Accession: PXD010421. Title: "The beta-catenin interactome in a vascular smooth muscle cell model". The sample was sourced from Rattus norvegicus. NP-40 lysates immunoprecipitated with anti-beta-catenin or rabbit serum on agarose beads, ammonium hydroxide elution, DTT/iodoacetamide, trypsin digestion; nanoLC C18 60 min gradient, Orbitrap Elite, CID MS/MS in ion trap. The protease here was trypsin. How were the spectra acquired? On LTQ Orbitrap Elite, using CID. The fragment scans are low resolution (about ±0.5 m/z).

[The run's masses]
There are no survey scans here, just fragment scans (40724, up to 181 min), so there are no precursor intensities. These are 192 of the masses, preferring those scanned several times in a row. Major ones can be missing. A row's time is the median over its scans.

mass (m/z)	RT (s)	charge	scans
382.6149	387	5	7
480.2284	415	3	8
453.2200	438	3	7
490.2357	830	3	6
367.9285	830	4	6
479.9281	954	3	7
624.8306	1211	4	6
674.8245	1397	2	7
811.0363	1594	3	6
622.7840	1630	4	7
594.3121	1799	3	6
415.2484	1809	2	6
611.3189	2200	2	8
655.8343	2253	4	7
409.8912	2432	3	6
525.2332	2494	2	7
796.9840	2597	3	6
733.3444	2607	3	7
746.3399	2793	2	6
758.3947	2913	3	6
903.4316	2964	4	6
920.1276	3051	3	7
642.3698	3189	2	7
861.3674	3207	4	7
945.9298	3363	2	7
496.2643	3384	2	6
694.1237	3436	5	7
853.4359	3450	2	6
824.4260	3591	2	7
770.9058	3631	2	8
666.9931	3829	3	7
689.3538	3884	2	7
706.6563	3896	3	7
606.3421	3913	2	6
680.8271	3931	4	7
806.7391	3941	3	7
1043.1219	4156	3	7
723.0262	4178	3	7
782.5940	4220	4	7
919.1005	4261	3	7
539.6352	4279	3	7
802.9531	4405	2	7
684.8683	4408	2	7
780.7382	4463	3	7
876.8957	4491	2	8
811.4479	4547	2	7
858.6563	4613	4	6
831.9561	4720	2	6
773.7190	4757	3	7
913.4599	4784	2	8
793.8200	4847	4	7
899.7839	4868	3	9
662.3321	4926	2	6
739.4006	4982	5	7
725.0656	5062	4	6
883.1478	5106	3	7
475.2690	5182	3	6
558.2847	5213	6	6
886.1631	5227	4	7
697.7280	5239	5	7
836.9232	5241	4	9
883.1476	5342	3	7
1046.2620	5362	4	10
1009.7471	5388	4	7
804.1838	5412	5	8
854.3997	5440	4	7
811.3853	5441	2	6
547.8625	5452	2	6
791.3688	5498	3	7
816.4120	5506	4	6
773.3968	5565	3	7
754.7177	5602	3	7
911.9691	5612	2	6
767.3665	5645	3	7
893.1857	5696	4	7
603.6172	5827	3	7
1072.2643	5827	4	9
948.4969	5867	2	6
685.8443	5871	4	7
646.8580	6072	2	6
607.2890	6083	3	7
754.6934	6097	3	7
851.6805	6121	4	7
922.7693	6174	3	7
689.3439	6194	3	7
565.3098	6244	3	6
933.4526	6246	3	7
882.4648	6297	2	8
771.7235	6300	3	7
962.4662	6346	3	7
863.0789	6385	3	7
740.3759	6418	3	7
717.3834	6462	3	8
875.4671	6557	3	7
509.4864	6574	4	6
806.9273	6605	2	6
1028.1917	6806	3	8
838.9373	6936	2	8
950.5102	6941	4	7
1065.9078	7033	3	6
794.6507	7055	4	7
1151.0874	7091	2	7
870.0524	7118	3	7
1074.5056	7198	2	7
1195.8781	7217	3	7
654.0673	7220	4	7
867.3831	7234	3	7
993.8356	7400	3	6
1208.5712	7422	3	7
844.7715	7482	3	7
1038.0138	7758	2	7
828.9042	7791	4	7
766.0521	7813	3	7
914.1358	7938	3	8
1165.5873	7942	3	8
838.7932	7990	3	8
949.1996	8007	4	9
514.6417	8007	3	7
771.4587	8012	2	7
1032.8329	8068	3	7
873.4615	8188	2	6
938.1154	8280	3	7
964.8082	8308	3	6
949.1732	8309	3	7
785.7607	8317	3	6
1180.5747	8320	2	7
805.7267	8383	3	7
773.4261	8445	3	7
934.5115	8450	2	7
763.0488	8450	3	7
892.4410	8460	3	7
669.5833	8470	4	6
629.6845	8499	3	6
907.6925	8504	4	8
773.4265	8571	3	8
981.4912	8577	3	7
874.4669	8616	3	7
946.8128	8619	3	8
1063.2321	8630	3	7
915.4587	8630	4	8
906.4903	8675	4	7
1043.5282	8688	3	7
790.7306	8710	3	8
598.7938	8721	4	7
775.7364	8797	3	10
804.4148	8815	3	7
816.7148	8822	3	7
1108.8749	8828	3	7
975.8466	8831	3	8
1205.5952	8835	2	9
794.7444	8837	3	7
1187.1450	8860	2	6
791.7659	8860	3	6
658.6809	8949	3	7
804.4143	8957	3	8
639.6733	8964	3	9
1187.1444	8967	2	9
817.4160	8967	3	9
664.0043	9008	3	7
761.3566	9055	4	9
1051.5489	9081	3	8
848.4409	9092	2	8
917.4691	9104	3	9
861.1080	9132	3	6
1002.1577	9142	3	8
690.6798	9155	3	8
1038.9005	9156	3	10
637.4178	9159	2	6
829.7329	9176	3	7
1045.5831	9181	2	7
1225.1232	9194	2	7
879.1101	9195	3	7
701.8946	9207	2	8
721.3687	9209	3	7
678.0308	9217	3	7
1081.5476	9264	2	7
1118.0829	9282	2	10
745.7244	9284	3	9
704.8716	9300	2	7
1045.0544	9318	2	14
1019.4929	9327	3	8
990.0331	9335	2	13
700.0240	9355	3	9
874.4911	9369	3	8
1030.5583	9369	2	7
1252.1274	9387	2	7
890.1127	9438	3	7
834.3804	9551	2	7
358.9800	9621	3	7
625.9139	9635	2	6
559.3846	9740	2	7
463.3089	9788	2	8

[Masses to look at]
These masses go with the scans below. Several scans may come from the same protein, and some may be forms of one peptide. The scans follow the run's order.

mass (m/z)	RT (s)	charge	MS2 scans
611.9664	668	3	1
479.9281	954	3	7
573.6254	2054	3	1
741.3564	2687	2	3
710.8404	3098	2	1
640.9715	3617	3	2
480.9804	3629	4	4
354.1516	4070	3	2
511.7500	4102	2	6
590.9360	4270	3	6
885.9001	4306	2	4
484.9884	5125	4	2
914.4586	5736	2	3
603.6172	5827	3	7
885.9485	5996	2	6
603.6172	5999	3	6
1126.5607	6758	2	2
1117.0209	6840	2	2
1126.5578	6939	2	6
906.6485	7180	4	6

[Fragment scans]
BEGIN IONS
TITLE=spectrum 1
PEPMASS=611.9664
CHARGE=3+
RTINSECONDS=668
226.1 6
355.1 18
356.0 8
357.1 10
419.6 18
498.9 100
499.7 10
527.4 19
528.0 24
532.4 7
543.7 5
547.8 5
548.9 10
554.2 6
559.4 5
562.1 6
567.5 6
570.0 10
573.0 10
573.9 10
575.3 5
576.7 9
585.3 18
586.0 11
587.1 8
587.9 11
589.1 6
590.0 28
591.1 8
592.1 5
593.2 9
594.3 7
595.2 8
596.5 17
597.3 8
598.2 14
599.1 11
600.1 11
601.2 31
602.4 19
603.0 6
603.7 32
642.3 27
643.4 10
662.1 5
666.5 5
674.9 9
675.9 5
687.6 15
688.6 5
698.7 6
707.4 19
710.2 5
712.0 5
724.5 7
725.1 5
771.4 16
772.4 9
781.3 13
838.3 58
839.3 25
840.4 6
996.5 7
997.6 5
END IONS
Candidates, best first: {"(cam)-RGEEGHDPKEPEQLR": "doubtful", "RGEEGHD(cam)PKEPEQLR": "doubtful", "RGEEGH(cam)DPKEPEQLR": "doubtful"}
Protein: Heterogeneous nuclear ribonucleoprotein A3 (Hnrnpa3, Q6URK4), if the peptide is right
Matched peaks, assuming the first: 419.6 (b7²⁺), 498.9 (y8²⁺), 532.4 (b9²⁺), 587.9 (b10-H2O²⁺), 597.3 (b10²⁺), 642.3 (y5), 643.4 (y5 13C), 771.4 (y6), 772.4 (y6 13C), 838.3 (b7), 839.3 (b7 13C), 996.5 (y8), 997.6 (y8 13C)

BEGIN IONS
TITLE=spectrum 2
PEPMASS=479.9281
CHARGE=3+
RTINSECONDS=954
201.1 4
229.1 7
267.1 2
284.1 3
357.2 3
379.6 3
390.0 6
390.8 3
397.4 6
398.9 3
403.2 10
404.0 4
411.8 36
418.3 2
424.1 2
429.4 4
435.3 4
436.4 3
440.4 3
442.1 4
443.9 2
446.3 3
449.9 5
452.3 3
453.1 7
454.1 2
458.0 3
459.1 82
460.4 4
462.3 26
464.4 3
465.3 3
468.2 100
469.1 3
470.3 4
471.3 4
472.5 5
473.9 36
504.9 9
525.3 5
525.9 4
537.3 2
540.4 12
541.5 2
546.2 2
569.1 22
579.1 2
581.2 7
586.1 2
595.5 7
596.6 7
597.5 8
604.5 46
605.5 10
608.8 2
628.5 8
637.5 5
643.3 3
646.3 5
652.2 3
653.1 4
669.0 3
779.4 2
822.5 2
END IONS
Candidates, best first: {"(cam)-EDSVKPGAHLTVK": "doubtful", "ED(cam)SVKPGAHLTVK": "doubtful", "E(cam)DSVKPGAHLTVK": "doubtful"}
Protein: Heterogeneous nuclear ribonucleoprotein A3 (Hnrnpa3, Q6URK4), if the peptide is right
Matched peaks, assuming the first: 403.2 (y8-NH3²⁺ or y8-H2O²⁺), 411.8 (y8²⁺), 460.4 (y4), 473.9 (prec-H2O³⁺), 569.1 (y11²⁺), 822.5 (y8)

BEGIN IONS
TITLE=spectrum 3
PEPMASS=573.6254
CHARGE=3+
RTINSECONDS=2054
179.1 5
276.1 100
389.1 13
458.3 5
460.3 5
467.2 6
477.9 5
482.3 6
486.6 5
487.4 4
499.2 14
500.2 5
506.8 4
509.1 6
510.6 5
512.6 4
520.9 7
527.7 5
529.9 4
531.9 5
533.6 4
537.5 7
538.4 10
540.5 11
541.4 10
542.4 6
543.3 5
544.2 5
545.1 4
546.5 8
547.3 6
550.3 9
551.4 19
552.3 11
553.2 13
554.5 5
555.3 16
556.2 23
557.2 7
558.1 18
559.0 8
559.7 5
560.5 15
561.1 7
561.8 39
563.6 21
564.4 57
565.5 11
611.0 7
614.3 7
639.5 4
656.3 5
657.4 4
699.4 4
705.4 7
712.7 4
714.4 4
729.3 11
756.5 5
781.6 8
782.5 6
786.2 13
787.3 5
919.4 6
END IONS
Candidates, best first: no confident match

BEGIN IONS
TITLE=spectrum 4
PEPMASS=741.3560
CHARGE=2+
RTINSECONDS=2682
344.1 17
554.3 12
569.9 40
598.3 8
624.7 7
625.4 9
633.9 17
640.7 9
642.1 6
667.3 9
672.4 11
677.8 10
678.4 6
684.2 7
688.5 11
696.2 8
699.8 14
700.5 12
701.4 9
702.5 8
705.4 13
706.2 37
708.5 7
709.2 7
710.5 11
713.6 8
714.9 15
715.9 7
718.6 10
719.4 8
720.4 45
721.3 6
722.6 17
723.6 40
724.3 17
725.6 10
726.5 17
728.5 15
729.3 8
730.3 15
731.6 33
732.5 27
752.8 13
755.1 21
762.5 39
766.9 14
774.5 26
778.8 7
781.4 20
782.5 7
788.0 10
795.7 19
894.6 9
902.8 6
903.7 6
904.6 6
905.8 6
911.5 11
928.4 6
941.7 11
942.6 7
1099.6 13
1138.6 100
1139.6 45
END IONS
Candidates, best first: {"(cam)-TGQPM(ox)INLYTDR": "leaning"}
Protein: RNA-binding protein FUS (Fus, F7FDP3), if the peptide is right
Matched peaks: 344.1 (b3), 554.3 (y4), 569.9 (y9²⁺), 633.9 (y10²⁺), 667.3 (y5), 684.2 (b6-NH3), 781.4 (y6), 782.5 (y6 13C), 894.6 (y7), 911.5 (b8-NH3), 928.4 (b8), 1138.6 (y9), 1139.6 (y9 13C)

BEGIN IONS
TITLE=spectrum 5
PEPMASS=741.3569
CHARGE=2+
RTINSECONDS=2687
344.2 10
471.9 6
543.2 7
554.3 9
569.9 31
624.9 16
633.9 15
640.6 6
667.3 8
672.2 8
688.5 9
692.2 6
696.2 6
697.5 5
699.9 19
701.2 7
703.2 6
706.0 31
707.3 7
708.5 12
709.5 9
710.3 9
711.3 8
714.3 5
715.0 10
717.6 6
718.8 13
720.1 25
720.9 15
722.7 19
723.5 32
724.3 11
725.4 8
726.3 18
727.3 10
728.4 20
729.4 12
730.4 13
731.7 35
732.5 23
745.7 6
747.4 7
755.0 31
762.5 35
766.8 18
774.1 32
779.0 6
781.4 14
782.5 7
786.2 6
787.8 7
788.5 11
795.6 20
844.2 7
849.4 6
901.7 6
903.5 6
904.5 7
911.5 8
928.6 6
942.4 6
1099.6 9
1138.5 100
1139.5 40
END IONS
Candidates, best first: {"(cam)-TGQPM(ox)INLYTDR": "doubtful"}
Protein: RNA-binding protein FUS (Fus, F7FDP3), if the peptide is right
Matched peaks: 344.2 (b3), 554.3 (y4), 569.9 (y9²⁺), 633.9 (y10²⁺), 667.3 (y5), 701.2 (b6), 781.4 (y6), 782.5 (y6 13C), 911.5 (b8-NH3), 928.6 (b8), 1138.5 (y9), 1139.5 (y9 13C)

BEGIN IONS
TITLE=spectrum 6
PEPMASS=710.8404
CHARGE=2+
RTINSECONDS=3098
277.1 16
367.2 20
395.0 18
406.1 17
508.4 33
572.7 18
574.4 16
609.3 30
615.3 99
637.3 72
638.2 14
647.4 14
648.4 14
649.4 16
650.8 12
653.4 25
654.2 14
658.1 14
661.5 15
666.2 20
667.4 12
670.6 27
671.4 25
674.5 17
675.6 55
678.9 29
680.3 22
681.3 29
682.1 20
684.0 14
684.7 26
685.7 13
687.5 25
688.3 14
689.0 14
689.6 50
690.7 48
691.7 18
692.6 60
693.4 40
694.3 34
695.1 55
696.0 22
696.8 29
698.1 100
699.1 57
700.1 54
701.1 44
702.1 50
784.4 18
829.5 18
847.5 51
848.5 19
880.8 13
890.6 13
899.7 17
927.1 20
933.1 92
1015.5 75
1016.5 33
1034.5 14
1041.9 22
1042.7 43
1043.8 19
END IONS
Candidates, best first: {"FEEPAPLPYDSR": "leaning"}
Protein: Tight junction protein ZO-1 (Tjp1, A0A0G2K2P5), if the peptide is right
Matched peaks: 277.1 (b2), 406.1 (b3), 508.4 (y9²⁺), 574.4 (b5), 637.3 (y5), 638.2 (y5 13C), 653.4 (b6-H2O), 654.2 (b6-H2O 13C), 702.1 (prec-H2O²⁺), 784.4 (b7), 847.5 (y7), 848.5 (y7 13C), 1015.5 (y9), 1016.5 (y9 13C)

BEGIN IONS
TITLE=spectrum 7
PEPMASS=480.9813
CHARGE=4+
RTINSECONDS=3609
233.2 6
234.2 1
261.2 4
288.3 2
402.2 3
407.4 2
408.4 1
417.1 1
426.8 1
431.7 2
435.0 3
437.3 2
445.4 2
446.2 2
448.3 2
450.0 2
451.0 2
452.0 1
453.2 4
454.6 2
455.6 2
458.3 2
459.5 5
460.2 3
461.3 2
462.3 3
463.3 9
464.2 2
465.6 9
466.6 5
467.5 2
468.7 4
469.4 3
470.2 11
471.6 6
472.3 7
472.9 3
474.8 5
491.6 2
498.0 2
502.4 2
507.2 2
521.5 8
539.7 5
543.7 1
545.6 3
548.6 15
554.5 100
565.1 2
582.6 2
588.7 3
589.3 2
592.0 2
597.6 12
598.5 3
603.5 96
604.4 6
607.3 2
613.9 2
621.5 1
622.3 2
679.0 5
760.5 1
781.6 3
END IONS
Candidates, best first: {"IFVGGIKEDTEEYNLR and a calcium ion in place of two protons (+37.947 Da), position not fixed by the fragments": "fairly confident"}
Protein: Heterogeneous nuclear ribonucleoprotein A3 (Hnrnpa3, Q6URK4)
Matched peaks: 233.2 (a2), 261.2 (b2), 402.2 (y3), 521.5 (y13³⁺), 548.6 (y14-H2O³⁺ or y14-NH3³⁺), 554.5 (y14³⁺), 597.6 (y15-H2O³⁺ or y15-NH3³⁺), 603.5 (y15³⁺ or y9²⁺), 781.6 (y13²⁺)

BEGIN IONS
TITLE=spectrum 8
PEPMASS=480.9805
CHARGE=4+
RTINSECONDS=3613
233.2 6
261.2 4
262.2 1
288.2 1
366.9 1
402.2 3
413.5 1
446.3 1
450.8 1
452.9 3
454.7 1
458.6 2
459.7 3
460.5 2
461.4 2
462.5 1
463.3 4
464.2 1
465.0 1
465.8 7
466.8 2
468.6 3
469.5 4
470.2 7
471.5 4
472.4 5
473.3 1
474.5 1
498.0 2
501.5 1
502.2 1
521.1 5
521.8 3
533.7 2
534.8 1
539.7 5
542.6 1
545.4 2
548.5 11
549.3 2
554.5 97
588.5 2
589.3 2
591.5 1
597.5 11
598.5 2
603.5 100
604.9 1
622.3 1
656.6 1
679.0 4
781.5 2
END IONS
Same precursor as scan 7 and at about the same time. A modification may sit on another residue here, which would move the fragments between the two sites. Shared peaks include that scan's b2, y3, y13²⁺ and y14³⁺.
Candidates, best first: {"IFVGGIKEDTEEYNLR plus a calcium ion in place of two protons (+37.947 Da), site not determined": "fairly confident"}
Protein: Heterogeneous nuclear ribonucleoprotein A3 (Hnrnpa3, Q6URK4)
Matched peaks: 233.2 (a2), 261.2 (b2), 402.2 (y3), 548.5 (y14-H2O³⁺ or y4-NH3), 554.5 (y14³⁺), 597.5 (y15-H2O³⁺), 603.5 (y15³⁺ or y9²⁺), 679.0 (b12²⁺), 781.5 (y13²⁺)

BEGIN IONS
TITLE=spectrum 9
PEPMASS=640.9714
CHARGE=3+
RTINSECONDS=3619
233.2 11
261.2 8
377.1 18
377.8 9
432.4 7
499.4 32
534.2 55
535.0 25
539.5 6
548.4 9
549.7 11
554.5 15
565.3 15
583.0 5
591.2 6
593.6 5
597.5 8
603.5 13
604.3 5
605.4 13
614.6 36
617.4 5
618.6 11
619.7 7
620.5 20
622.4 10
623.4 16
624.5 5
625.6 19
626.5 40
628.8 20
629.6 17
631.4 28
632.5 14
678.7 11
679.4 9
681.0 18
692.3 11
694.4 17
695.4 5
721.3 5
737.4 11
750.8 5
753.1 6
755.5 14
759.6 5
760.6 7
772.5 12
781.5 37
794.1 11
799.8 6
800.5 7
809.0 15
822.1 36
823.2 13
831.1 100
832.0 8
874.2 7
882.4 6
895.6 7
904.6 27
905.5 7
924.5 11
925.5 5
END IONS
Same neutral mass as scan 8, at another charge and at about the same time. A modification may sit on another residue here, which would move the fragments between the two sites. Shared peaks include scan 8's b2, b12²⁺, y13²⁺ and y14³⁺.
Candidates, best first: {"IFVGGIKEDTEEYNLR plus a calcium ion in place of two protons (+37.947 Da), site not determined": "fairly confident"}
Protein: Heterogeneous nuclear ribonucleoprotein A3 (Hnrnpa3, Q6URK4)
Matched peaks: 233.2 (a2), 261.2 (b2), 499.4 (b9²⁺), 549.7 (b10²⁺), 554.5 (y14³⁺), 565.3 (y4), 603.5 (y15³⁺ or y9²⁺), 605.4 (b11-H2O²⁺), 614.6 (b11²⁺), 678.7 (b12²⁺), 694.4 (y5), 695.4 (y5 13C), 753.1 (y12²⁺), 760.6 (b13²⁺), 781.5 (y13²⁺), 822.1 (y14-H2O²⁺), 831.1 (y14²⁺), 882.4 (b8), 904.6 (y15²⁺), 924.5 (y7), 925.5 (y7 13C)

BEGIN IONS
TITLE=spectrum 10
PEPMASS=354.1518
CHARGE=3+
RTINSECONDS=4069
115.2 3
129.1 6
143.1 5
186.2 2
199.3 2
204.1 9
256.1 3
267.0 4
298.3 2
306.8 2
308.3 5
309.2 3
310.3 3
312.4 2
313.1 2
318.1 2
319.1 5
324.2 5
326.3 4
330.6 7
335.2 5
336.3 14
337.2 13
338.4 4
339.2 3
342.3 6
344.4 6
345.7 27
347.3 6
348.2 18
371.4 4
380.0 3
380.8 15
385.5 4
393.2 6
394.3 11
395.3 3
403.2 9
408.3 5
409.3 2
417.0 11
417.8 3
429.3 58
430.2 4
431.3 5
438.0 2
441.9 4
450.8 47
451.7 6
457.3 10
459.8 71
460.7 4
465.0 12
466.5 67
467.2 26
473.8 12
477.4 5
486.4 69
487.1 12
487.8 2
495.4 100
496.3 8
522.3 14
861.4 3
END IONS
Candidates, best first: unknown

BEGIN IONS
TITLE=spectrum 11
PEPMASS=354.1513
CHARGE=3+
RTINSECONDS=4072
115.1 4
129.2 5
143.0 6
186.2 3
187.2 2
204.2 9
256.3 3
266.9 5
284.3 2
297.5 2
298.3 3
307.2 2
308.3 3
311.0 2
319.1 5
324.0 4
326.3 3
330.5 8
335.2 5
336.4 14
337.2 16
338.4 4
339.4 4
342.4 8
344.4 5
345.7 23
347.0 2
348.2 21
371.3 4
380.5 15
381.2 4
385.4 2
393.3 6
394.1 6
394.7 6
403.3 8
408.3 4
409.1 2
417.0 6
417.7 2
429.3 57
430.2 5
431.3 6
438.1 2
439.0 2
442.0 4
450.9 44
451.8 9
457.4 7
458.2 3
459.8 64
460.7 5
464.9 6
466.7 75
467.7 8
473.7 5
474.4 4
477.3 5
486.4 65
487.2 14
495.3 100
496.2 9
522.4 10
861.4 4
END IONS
Candidates, best first: no peptide assigned

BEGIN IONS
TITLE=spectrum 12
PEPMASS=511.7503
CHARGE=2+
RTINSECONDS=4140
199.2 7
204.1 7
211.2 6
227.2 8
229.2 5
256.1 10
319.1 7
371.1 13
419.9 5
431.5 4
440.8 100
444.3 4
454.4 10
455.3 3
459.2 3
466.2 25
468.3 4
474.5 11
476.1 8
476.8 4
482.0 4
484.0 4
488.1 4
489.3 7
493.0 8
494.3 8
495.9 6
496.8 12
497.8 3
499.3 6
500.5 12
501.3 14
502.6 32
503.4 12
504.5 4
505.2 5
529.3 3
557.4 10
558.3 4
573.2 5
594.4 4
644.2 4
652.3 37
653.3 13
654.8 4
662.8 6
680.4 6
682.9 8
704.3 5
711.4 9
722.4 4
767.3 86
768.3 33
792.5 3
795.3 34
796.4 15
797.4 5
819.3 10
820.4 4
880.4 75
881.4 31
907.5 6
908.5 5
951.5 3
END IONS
Candidates, best first: {"AAIDWFDGK": "confident"}
Protein: RNA-binding protein FUS (Fus, F7FDP3)
Matched peaks: 204.1 (y2), 256.1 (b3), 319.1 (y3), 371.1 (b4), 440.8 (y7²⁺), 466.2 (y4), 502.6 (prec-H2O²⁺), 557.4 (b5), 558.3 (b5 13C), 652.3 (y5), 653.3 (y5 13C), 704.3 (b6), 767.3 (y6), 768.3 (y6 13C), 819.3 (b7), 820.4 (b7 13C), 880.4 (y7), 881.4 (y7 13C), 951.5 (y8)

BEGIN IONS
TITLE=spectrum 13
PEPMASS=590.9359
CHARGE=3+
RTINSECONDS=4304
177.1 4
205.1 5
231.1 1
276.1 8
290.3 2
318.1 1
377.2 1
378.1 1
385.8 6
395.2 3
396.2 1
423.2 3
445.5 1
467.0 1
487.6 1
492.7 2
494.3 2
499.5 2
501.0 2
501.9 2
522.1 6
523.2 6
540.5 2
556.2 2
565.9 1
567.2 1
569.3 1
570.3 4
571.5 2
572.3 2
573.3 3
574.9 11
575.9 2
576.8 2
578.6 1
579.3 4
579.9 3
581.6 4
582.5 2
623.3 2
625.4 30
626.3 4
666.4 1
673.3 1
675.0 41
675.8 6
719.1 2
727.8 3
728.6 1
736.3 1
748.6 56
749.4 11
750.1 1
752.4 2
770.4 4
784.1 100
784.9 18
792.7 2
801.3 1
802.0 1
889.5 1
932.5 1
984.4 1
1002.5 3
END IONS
Candidates, best first: {"GFAFVTFDDH(cam)DTVDK": "doubtful", "GFAFVTFDDHDTVD(cam)K": "doubtful", "GFAFVTFDDHD(cam)TVDK": "doubtful"}
Protein: Heterogeneous nuclear ribonucleoprotein A3 (Hnrnpa3, Q6URK4), if the peptide is right
Matched peaks, assuming the first: 177.1 (a2), 205.1 (b2), 276.1 (b3), 385.8 (b7²⁺), 395.2 (a4), 423.2 (b4), 522.1 (b5), 574.9 (y9²⁺), 623.3 (b6), 625.4 (y10²⁺), 675.0 (y11²⁺), 748.6 (y12²⁺), 770.4 (b7), 784.1 (y13²⁺)

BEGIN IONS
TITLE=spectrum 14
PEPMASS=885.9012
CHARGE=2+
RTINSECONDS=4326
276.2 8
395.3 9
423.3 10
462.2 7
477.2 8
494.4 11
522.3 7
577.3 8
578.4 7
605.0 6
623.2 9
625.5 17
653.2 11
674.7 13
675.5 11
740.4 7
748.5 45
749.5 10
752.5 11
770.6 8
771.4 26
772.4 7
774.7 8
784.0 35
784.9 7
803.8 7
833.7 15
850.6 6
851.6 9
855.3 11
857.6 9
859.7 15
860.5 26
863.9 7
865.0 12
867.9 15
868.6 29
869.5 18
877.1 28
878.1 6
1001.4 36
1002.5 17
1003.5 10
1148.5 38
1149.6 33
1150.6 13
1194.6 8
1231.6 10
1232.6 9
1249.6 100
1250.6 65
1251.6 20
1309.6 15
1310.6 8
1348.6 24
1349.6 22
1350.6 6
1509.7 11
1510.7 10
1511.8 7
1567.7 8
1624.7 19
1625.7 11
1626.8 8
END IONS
Candidates, best first: {"GFAFVTFDDH(cam)DTVDK": "leaning"}
Protein: Heterogeneous nuclear ribonucleoprotein A3 (Hnrnpa3, Q6URK4), if the peptide is right
Matched peaks: 276.2 (b3), 395.3 (a4), 423.3 (b4), 462.2 (y4), 494.4 (a5), 522.3 (b5), 577.3 (y5), 623.2 (b6), 625.5 (y10²⁺), 748.5 (y12²⁺), 770.6 (b7), 771.4 (y6), 772.4 (y6 13C), 784.0 (y13²⁺), 803.8 (b14-H2O²⁺), 857.6 (y14²⁺), 877.1 (prec-H2O²⁺), 1001.4 (y8), 1002.5 (y8 13C), 1148.5 (y9), 1149.6 (y9 13C), 1194.6 (b10), 1231.6 (y10-H2O), 1232.6 (y10-H2O 13C), 1249.6 (y10), 1250.6 (y10 13C), 1309.6 (b11), 1310.6 (b11 13C), 1348.6 (y11), 1349.6 (y11 13C), 1509.7 (b13), 1510.7 (b13 13C), 1624.7 (b14), 1625.7 (b14 13C)

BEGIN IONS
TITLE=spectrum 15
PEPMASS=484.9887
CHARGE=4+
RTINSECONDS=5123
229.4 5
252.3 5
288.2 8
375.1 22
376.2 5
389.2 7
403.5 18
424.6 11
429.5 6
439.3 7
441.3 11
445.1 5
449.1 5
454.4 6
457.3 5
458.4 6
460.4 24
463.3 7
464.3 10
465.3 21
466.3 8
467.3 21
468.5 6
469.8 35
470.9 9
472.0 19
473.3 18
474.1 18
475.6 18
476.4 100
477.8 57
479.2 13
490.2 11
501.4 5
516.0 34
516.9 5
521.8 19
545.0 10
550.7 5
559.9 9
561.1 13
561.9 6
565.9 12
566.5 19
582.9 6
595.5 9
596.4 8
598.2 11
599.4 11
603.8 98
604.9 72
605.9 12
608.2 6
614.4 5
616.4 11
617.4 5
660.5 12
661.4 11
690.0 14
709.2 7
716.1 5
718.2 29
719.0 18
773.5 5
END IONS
Candidates, best first: not identified

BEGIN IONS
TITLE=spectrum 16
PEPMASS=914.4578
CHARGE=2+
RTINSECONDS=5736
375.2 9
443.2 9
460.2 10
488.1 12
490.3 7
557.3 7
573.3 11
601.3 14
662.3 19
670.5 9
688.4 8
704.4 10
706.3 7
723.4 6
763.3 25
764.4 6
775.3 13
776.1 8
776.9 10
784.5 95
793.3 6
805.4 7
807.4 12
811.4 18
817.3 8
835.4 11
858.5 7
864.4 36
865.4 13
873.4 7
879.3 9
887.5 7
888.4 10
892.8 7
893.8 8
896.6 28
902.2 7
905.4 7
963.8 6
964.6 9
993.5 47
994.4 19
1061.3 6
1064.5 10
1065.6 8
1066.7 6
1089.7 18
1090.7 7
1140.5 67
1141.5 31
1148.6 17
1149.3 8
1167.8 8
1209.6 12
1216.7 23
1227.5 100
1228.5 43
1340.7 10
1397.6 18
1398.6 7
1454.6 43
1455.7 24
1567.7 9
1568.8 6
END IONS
Candidates, best first: {"LFIGGLSFETTD(cam)DSLR": "leaning", "LFIGGLSFETTDD(cam)SLR": "doubtful"}
Protein: Heterogeneous nuclear ribonucleoprotein A3 (Hnrnpa3, Q6URK4), if the peptide is right
Matched peaks, assuming the first: 375.2 (y3), 460.2 (a5), 488.1 (b5 or y8-H2O²⁺), 490.3 (y4), 573.3 (a6), 601.3 (b6), 662.3 (y5), 688.4 (b7), 763.3 (y6), 764.4 (y6 13C), 775.3 (y14-H2O²⁺), 784.5 (y14²⁺), 807.4 (a8), 817.3 (b8-H2O), 835.4 (b8), 864.4 (y7), 865.4 (y7 13C), 905.4 (prec-H2O²⁺), 964.6 (b9), 993.5 (y8), 994.4 (y8 13C), 1140.5 (y9), 1141.5 (y9 13C), 1148.6 (b11-H2O), 1209.6 (y10-H2O), 1227.5 (y10), 1228.5 (y10 13C), 1340.7 (y11), 1397.6 (y12), 1398.6 (y12 13C), 1454.6 (y13), 1455.7 (y13 13C), 1567.7 (y14), 1568.8 (y14 13C)

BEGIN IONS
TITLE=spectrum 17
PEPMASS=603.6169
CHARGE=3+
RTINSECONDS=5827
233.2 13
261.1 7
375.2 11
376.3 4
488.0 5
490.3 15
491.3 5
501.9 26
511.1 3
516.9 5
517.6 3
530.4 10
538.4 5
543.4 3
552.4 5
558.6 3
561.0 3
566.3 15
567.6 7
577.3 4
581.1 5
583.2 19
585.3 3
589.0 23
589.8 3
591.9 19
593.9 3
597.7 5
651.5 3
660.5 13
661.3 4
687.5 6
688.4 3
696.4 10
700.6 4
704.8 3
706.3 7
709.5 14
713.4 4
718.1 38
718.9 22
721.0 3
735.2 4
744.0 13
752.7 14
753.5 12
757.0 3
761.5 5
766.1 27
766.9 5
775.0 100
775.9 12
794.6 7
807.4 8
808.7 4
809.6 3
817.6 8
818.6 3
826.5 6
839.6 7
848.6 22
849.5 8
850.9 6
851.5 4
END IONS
Candidates, best first: {"LFIGGLSFETTDDSLR + a calcium ion in place of two protons (+37.947 Da) (site open)": "fairly confident"}
Protein: Heterogeneous nuclear ribonucleoprotein A3 (Hnrnpa3, Q6URK4)
Matched peaks: 233.2 (a2), 261.1 (b2), 375.2 (y3), 376.3 (y3 13C), 490.3 (y4), 491.3 (y4 13C), 660.5 (b12²⁺), 718.1 (b13²⁺ or y13²⁺), 766.1 (y14-H2O²⁺), 775.0 (y14²⁺), 848.6 (y15²⁺)

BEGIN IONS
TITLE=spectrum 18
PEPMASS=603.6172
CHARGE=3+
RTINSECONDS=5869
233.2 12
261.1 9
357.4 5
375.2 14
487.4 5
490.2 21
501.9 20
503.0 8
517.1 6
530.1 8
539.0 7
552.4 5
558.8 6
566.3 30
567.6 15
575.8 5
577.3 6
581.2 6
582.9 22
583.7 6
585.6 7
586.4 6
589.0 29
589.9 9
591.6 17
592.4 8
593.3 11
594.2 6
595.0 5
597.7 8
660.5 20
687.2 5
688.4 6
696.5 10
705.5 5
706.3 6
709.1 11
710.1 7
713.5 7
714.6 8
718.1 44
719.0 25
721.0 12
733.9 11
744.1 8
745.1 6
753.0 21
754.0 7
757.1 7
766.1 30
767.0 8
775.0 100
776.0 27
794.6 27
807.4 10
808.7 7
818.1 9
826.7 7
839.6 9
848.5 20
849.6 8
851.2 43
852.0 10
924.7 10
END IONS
The same precursor as scan 17. A modification may sit on another residue here, which would move the fragments between the two sites. The peaks in common include scan 17's b2, y3, y4, y14²⁺ and y15²⁺.
Candidates, best first: {"LFIGGLSFETTDDSLR with a calcium ion in place of two protons (+37.947 Da) (unlocalised)": "fairly confident"}
Protein: Heterogeneous nuclear ribonucleoprotein A3 (Hnrnpa3, Q6URK4)
Matched peaks: 233.2 (a2), 261.1 (b2), 375.2 (y3), 490.2 (y4), 501.9 (b9²⁺), 660.5 (b12²⁺ or a7), 688.4 (b7), 706.3 (y6), 718.1 (b13²⁺ or y13²⁺), 766.1 (y14-H2O²⁺), 775.0 (y14²⁺), 807.4 (y7), 818.1 (b15²⁺), 839.6 (y15-H2O²⁺), 848.5 (y15²⁺)

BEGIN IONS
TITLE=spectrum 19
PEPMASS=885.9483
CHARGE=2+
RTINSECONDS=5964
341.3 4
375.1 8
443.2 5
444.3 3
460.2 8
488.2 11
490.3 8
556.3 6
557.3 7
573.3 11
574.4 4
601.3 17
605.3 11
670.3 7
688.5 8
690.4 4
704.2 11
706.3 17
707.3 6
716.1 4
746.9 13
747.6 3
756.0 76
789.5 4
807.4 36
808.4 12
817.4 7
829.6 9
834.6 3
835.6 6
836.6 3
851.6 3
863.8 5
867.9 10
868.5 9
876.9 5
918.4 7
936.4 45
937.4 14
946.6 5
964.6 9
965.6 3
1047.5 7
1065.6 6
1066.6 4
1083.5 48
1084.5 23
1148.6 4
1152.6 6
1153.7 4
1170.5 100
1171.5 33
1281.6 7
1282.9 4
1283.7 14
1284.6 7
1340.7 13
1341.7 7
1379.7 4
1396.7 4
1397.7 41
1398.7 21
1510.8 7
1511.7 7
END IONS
Relative to scan 17, the neutral mass is about 37.95 Da lighter. The peaks in common include scan 17's y3 and y4. Shifted by that mass, divided by the ion's charge: scan 17's y14²⁺ to 756.0, y15²⁺ to 829.6.
Candidates, best first: {"LFIGGLSFETTDDSLR": "confident"}
Protein: Heterogeneous nuclear ribonucleoprotein A3 (Hnrnpa3, Q6URK4)
Matched peaks: 375.1 (y3), 488.2 (b5), 490.3 (y4), 573.3 (a6), 601.3 (b6), 605.3 (y5), 670.3 (b7-H2O), 688.5 (b7), 706.3 (y6), 707.3 (y6 13C), 746.9 (y14-H2O²⁺), 756.0 (y14²⁺), 789.5 (y7-H2O), 807.4 (y7), 808.4 (y7 13C), 817.4 (b8-H2O), 829.6 (y15²⁺), 835.6 (b8), 836.6 (b8 13C), 876.9 (prec-H2O²⁺), 918.4 (y8-H2O), 936.4 (y8), 937.4 (y8 13C), 946.6 (b9-H2O), 964.6 (b9), 965.6 (b9 13C), 1047.5 (b10-H2O), 1083.5 (y9), 1084.5 (y9 13C), 1148.6 (b11-H2O), 1152.6 (y10-H2O), 1153.7 (y10-H2O 13C), 1170.5 (y10), 1171.5 (y10 13C), 1281.6 (b12), 1283.7 (y11), 1284.6 (y11 13C), 1340.7 (y12), 1341.7 (y12 13C), 1396.7 (b13), 1397.7 (y13), 1398.7 (y13 13C), 1510.8 (y14), 1511.7 (y14 13C)

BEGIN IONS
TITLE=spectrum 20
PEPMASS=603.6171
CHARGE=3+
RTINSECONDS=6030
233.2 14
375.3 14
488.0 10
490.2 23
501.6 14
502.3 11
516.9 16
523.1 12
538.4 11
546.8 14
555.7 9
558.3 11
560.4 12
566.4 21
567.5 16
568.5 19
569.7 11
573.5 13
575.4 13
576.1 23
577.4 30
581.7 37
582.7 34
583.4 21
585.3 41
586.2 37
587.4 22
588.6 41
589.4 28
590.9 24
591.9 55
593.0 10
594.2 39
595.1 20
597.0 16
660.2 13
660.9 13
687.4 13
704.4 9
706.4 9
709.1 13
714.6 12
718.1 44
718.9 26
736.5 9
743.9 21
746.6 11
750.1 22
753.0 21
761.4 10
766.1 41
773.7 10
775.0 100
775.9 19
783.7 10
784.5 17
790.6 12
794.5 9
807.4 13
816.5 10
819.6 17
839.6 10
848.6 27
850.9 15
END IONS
Candidates, best first: unidentified

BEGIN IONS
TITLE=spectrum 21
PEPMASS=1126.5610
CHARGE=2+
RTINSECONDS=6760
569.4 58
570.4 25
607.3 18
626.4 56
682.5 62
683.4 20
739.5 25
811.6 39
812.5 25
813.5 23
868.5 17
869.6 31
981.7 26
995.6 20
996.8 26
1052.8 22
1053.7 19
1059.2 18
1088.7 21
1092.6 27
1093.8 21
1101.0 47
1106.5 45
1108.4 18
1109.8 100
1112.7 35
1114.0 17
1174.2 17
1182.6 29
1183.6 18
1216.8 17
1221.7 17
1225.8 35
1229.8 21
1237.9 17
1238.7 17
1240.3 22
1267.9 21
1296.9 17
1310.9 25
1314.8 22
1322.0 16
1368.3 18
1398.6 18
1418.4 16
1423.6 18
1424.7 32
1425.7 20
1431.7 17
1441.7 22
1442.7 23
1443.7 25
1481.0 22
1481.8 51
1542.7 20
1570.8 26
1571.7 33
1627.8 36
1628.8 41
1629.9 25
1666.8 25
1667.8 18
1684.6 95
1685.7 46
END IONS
Candidates, best first: {"EYFGQFGE(cam)IEAIELPIDPK": "doubtful"}
Protein: Heterogeneous nuclear ribonucleoprotein A/B (Hnrnpab, A6HE59), if the peptide is right
Matched peaks: 569.4 (y5), 570.4 (y5 13C), 607.3 (b5-H2O), 682.5 (y6), 683.4 (y6 13C), 811.6 (y7), 812.5 (y7 13C), 995.6 (y9), 1237.9 (y11), 1423.6 (b12-H2O), 1424.7 (b12-NH3), 1425.7 (b12-NH3 13C), 1441.7 (b12), 1442.7 (b12 13C), 1481.0 (y13), 1542.7 (a13), 1570.8 (b13), 1627.8 (y14), 1628.8 (y14 13C), 1666.8 (b14-NH3), 1667.8 (b14-NH3 13C)

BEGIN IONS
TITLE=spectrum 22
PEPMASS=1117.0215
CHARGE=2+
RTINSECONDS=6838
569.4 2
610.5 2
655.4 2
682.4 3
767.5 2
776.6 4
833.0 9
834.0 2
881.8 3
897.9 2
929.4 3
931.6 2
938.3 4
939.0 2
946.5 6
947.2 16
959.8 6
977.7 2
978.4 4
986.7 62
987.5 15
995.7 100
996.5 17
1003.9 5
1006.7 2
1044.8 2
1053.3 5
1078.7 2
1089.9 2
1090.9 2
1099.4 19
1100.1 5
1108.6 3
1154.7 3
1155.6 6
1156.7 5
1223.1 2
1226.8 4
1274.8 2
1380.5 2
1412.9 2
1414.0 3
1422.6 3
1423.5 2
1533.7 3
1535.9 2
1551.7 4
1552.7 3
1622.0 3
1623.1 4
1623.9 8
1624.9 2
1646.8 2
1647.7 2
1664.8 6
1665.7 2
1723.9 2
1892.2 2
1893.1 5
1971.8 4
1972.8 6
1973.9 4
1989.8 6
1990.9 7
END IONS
Candidates, best first: {"EYFGQFGEIEAIELPIDPK + a calcium ion in place of two protons (+37.947 Da) (site open)": "tentative"}
Protein: Heterogeneous nuclear ribonucleoprotein A/B (Hnrnpab, A6HE59), if the peptide is right
Matched peaks: 569.4 (y5), 682.4 (y6), 977.7 (y9-H2O), 978.4 (b8-H2O), 995.7 (y9), 1422.6 (b12), 1423.5 (b12 13C), 1533.7 (b13-H2O), 1551.7 (b13), 1552.7 (b13 13C), 1646.8 (b14-H2O), 1664.8 (b14), 1665.7 (b14 13C), 1971.8 (b17-H2O), 1972.8 (b17-NH3), 1973.9 (b17-NH3 13C), 1989.8 (b17), 1990.9 (b17 13C)

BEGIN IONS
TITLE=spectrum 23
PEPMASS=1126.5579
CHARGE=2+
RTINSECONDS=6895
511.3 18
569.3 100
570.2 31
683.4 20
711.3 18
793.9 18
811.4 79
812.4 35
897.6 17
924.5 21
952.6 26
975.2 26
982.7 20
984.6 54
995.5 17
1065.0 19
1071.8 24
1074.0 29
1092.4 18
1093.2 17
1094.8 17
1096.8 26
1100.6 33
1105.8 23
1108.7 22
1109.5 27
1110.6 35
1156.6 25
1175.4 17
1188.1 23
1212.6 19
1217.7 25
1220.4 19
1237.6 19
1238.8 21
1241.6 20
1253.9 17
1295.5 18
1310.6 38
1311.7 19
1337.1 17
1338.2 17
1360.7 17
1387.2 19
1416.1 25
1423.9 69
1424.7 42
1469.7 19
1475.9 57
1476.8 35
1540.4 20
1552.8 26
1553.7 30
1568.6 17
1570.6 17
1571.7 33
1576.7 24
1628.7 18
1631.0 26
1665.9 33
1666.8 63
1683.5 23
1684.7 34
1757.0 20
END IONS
Candidates, best first: no peptide assigned

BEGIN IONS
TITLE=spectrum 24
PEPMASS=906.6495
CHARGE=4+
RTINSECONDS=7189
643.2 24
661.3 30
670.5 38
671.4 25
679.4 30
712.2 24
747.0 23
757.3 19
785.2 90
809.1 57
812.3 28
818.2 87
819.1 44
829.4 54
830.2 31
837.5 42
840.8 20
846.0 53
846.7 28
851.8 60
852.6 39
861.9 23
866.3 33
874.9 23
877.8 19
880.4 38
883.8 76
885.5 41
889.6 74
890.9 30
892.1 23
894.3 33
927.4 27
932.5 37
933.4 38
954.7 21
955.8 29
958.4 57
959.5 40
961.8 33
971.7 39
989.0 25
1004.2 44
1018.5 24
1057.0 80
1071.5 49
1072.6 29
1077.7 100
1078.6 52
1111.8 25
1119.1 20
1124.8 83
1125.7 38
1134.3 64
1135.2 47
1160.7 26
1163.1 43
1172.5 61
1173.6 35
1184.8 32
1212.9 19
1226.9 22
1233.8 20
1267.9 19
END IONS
Candidates, best first: {"HDSEQDNSDNNTIFVQGLGENVTIESVADYFK with a potassium ion in place of a proton (+37.956 Da); the site is not settled": "tentative"}
Protein: RNA-binding protein FUS (Fus, F7FDP3), if the peptide is right
Matched peaks: 643.2 (y5), 679.4 (b12²⁺), 712.2 (b6), 812.3 (y7-NH3), 829.4 (y7), 861.9 (y15²⁺), 890.9 (y16²⁺), 954.7 (y17²⁺), 958.4 (y8), 959.5 (y8 13C), 1004.2 (y18²⁺), 1071.5 (y9), 1072.6 (y9 13C), 1077.7 (y19²⁺), 1134.3 (y20²⁺), 1172.5 (y10), 1173.6 (y10 13C), 1184.8 (y21²⁺), 1226.9 (b22²⁺)

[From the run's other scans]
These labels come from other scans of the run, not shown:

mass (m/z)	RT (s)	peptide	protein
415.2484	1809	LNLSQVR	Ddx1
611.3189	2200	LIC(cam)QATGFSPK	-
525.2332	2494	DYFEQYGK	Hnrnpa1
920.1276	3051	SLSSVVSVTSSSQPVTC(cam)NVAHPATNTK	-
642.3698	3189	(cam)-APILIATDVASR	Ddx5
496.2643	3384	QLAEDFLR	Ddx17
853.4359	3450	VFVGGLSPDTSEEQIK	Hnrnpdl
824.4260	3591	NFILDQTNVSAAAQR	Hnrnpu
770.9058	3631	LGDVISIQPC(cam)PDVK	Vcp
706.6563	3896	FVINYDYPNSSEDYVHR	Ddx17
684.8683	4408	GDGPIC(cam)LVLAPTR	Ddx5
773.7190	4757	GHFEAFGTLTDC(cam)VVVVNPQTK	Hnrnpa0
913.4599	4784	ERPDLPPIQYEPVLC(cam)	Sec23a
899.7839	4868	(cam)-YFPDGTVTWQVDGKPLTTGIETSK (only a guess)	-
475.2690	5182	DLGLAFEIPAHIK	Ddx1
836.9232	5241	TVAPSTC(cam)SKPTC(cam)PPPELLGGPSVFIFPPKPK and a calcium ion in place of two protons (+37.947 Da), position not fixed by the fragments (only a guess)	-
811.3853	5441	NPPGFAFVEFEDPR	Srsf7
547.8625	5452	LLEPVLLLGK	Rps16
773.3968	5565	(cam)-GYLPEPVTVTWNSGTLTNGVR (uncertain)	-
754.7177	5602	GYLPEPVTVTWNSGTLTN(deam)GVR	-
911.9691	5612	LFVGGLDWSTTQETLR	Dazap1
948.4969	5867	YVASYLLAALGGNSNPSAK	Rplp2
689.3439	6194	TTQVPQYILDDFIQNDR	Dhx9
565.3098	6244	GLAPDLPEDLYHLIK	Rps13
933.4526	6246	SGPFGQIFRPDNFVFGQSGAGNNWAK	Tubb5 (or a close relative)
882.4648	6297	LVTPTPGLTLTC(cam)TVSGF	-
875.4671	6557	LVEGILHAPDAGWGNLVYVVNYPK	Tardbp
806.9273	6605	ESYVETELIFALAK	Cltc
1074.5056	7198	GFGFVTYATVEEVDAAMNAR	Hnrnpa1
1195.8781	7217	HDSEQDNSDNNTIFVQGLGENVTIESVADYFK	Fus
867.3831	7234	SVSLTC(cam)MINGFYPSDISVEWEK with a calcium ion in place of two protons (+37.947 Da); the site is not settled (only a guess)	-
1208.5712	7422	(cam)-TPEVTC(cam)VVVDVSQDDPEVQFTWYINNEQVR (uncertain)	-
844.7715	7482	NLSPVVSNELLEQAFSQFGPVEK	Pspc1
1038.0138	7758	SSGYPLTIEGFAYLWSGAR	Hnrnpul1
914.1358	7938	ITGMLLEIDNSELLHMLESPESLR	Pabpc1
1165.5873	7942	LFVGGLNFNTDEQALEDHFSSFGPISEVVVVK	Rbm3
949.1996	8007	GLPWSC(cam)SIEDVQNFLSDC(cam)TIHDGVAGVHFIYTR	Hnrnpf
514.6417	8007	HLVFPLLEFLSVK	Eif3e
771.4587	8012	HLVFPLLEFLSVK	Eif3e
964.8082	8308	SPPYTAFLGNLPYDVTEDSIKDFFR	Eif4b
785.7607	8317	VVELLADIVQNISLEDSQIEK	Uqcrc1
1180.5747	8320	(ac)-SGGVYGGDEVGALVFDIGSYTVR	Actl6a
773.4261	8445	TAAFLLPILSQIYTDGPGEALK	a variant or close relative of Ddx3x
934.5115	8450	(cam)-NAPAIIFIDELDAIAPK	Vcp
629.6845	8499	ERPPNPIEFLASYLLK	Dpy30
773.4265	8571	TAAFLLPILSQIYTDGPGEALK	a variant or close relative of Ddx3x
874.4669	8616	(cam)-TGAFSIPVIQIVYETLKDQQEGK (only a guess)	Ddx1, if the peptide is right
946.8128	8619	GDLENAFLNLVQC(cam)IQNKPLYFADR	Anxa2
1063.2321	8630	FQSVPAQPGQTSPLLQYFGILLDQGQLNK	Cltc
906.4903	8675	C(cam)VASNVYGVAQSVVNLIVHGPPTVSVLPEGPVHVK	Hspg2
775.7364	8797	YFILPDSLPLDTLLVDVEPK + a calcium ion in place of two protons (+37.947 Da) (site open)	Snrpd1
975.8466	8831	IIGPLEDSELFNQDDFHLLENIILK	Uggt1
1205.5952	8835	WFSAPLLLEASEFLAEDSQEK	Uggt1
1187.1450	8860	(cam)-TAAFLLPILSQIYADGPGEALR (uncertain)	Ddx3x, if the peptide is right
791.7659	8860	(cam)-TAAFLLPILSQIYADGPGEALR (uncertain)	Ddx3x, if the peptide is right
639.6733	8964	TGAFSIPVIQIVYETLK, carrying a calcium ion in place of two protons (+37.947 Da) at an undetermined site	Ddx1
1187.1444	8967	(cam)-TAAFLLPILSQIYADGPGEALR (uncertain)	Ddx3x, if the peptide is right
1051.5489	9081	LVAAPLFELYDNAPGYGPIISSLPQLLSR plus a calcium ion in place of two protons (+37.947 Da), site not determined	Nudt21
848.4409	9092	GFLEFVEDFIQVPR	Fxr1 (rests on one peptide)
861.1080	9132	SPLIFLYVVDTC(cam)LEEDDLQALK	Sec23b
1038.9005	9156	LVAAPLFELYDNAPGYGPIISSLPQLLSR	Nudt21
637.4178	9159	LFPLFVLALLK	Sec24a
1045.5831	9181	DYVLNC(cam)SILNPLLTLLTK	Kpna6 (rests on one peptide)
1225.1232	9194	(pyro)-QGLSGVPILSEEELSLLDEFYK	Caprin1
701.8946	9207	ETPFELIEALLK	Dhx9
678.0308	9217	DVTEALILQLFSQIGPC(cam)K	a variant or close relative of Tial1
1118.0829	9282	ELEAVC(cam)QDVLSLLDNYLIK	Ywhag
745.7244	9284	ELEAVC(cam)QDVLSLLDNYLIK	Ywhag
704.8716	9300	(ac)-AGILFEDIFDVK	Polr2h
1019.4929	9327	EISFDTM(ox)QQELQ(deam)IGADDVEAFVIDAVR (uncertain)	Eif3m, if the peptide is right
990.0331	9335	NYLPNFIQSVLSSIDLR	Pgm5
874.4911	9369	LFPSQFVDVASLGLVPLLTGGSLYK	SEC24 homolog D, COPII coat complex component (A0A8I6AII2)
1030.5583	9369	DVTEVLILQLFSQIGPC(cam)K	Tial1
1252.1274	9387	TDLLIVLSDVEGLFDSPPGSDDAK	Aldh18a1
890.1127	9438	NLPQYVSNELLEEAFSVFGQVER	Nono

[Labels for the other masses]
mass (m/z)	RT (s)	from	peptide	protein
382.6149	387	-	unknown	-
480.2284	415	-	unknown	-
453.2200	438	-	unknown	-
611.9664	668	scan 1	(cam)-RGEEGHDPKEPEQLR (only a guess)	Hnrnpa3, if the peptide is right
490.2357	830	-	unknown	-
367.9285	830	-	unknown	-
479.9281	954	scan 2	(cam)-EDSVKPGAHLTVK (only a guess)	Hnrnpa3, if the peptide is right
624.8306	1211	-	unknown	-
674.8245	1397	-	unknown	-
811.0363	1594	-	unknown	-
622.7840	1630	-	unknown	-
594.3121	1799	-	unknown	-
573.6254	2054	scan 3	unknown	-
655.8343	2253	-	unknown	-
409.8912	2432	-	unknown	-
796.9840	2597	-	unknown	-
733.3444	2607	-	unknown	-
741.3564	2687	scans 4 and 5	(cam)-TGQPM(ox)INLYTDR (uncertain)	Fus, if the peptide is right
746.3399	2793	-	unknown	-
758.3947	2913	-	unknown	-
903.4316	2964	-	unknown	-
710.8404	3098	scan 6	FEEPAPLPYDSR (uncertain)	Tjp1, if the peptide is right
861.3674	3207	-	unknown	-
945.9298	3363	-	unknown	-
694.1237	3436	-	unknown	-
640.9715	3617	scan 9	IFVGGIKEDTEEYNLR with a calcium ion in place of two protons (+37.947 Da); the site is not settled	Hnrnpa3
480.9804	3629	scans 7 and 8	IFVGGIKEDTEEYNLR plus a calcium ion in place of two protons (+37.947 Da), site not determined	Hnrnpa3
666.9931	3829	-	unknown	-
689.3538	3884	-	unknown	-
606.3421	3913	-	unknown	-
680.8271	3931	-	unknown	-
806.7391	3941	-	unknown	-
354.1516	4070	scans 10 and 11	unknown	-
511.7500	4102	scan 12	AAIDWFDGK	Fus
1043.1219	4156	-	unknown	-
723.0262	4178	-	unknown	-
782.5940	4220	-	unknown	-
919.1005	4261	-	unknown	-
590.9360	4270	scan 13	GFAFVTFDDH(cam)DTVDK (only a guess)	Hnrnpa3, if the peptide is right
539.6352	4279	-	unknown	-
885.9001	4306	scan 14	GFAFVTFDDH(cam)DTVDK (uncertain)	Hnrnpa3, if the peptide is right
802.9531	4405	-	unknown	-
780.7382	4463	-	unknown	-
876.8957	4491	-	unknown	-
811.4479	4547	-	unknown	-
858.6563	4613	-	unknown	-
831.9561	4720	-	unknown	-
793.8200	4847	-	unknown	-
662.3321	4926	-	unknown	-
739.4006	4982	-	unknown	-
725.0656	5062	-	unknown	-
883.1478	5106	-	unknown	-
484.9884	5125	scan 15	unknown	-
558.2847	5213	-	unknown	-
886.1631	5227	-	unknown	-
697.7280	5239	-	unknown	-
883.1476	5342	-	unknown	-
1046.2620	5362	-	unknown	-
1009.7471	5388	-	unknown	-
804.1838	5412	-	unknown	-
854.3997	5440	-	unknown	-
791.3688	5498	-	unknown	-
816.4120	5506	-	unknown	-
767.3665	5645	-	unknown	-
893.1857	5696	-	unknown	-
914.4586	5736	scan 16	LFIGGLSFETTD(cam)DSLR (uncertain)	Hnrnpa3, if the peptide is right
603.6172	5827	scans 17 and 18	LFIGGLSFETTDDSLR with a calcium ion in place of two protons (+37.947 Da); the site is not settled	Hnrnpa3
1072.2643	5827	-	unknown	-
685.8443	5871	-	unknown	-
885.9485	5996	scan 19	LFIGGLSFETTDDSLR	Hnrnpa3
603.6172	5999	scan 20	unknown	-
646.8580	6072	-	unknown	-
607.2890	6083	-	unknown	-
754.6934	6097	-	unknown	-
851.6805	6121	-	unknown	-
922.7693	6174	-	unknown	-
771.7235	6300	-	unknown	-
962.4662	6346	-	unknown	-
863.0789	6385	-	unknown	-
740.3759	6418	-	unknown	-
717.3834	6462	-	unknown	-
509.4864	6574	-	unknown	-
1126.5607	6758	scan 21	EYFGQFGE(cam)IEAIELPIDPK (only a guess)	Hnrnpab, if the peptide is right
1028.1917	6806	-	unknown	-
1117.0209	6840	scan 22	EYFGQFGEIEAIELPIDPK with a calcium ion in place of two protons (+37.947 Da); the site is not settled (only a guess)	Hnrnpab, if the peptide is right
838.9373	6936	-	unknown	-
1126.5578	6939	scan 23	unknown	-
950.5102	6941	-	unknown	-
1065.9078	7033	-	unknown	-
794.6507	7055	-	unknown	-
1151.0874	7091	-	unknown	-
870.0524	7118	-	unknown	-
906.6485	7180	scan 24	HDSEQDNSDNNTIFVQGLGENVTIESVADYFK with a potassium ion in place of a proton (+37.956 Da) (unlocalised) (only a guess)	Fus, if the peptide is right
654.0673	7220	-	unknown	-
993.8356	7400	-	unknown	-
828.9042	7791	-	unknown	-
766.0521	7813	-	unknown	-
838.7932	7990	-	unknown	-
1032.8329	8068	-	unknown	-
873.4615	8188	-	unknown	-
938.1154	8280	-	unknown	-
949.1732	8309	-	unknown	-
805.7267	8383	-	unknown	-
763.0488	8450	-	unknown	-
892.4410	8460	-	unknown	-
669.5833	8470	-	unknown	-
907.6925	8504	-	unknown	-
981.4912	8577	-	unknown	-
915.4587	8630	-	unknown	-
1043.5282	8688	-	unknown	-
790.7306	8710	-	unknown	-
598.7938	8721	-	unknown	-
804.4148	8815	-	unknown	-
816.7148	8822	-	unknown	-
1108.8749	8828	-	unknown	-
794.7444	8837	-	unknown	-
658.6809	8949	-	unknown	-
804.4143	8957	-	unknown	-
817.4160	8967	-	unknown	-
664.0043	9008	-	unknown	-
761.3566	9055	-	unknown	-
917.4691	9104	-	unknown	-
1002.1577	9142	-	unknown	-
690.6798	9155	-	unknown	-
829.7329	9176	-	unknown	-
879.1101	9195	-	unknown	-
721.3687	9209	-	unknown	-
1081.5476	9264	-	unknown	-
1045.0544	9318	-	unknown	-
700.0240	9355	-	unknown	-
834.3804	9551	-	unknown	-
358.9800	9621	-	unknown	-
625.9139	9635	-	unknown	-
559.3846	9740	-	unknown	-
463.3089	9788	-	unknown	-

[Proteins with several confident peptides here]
- Scans 7, 8, 9, 17, 18 and 19: 2 peptides of Heterogeneous nuclear ribonucleoprotein A3 (Hnrnpa3, Q6URK4). These scans cover residues 37-52 and 128-143 of its 379 residues. Scans 1, 2, 13, 14 and 16 may belong here too.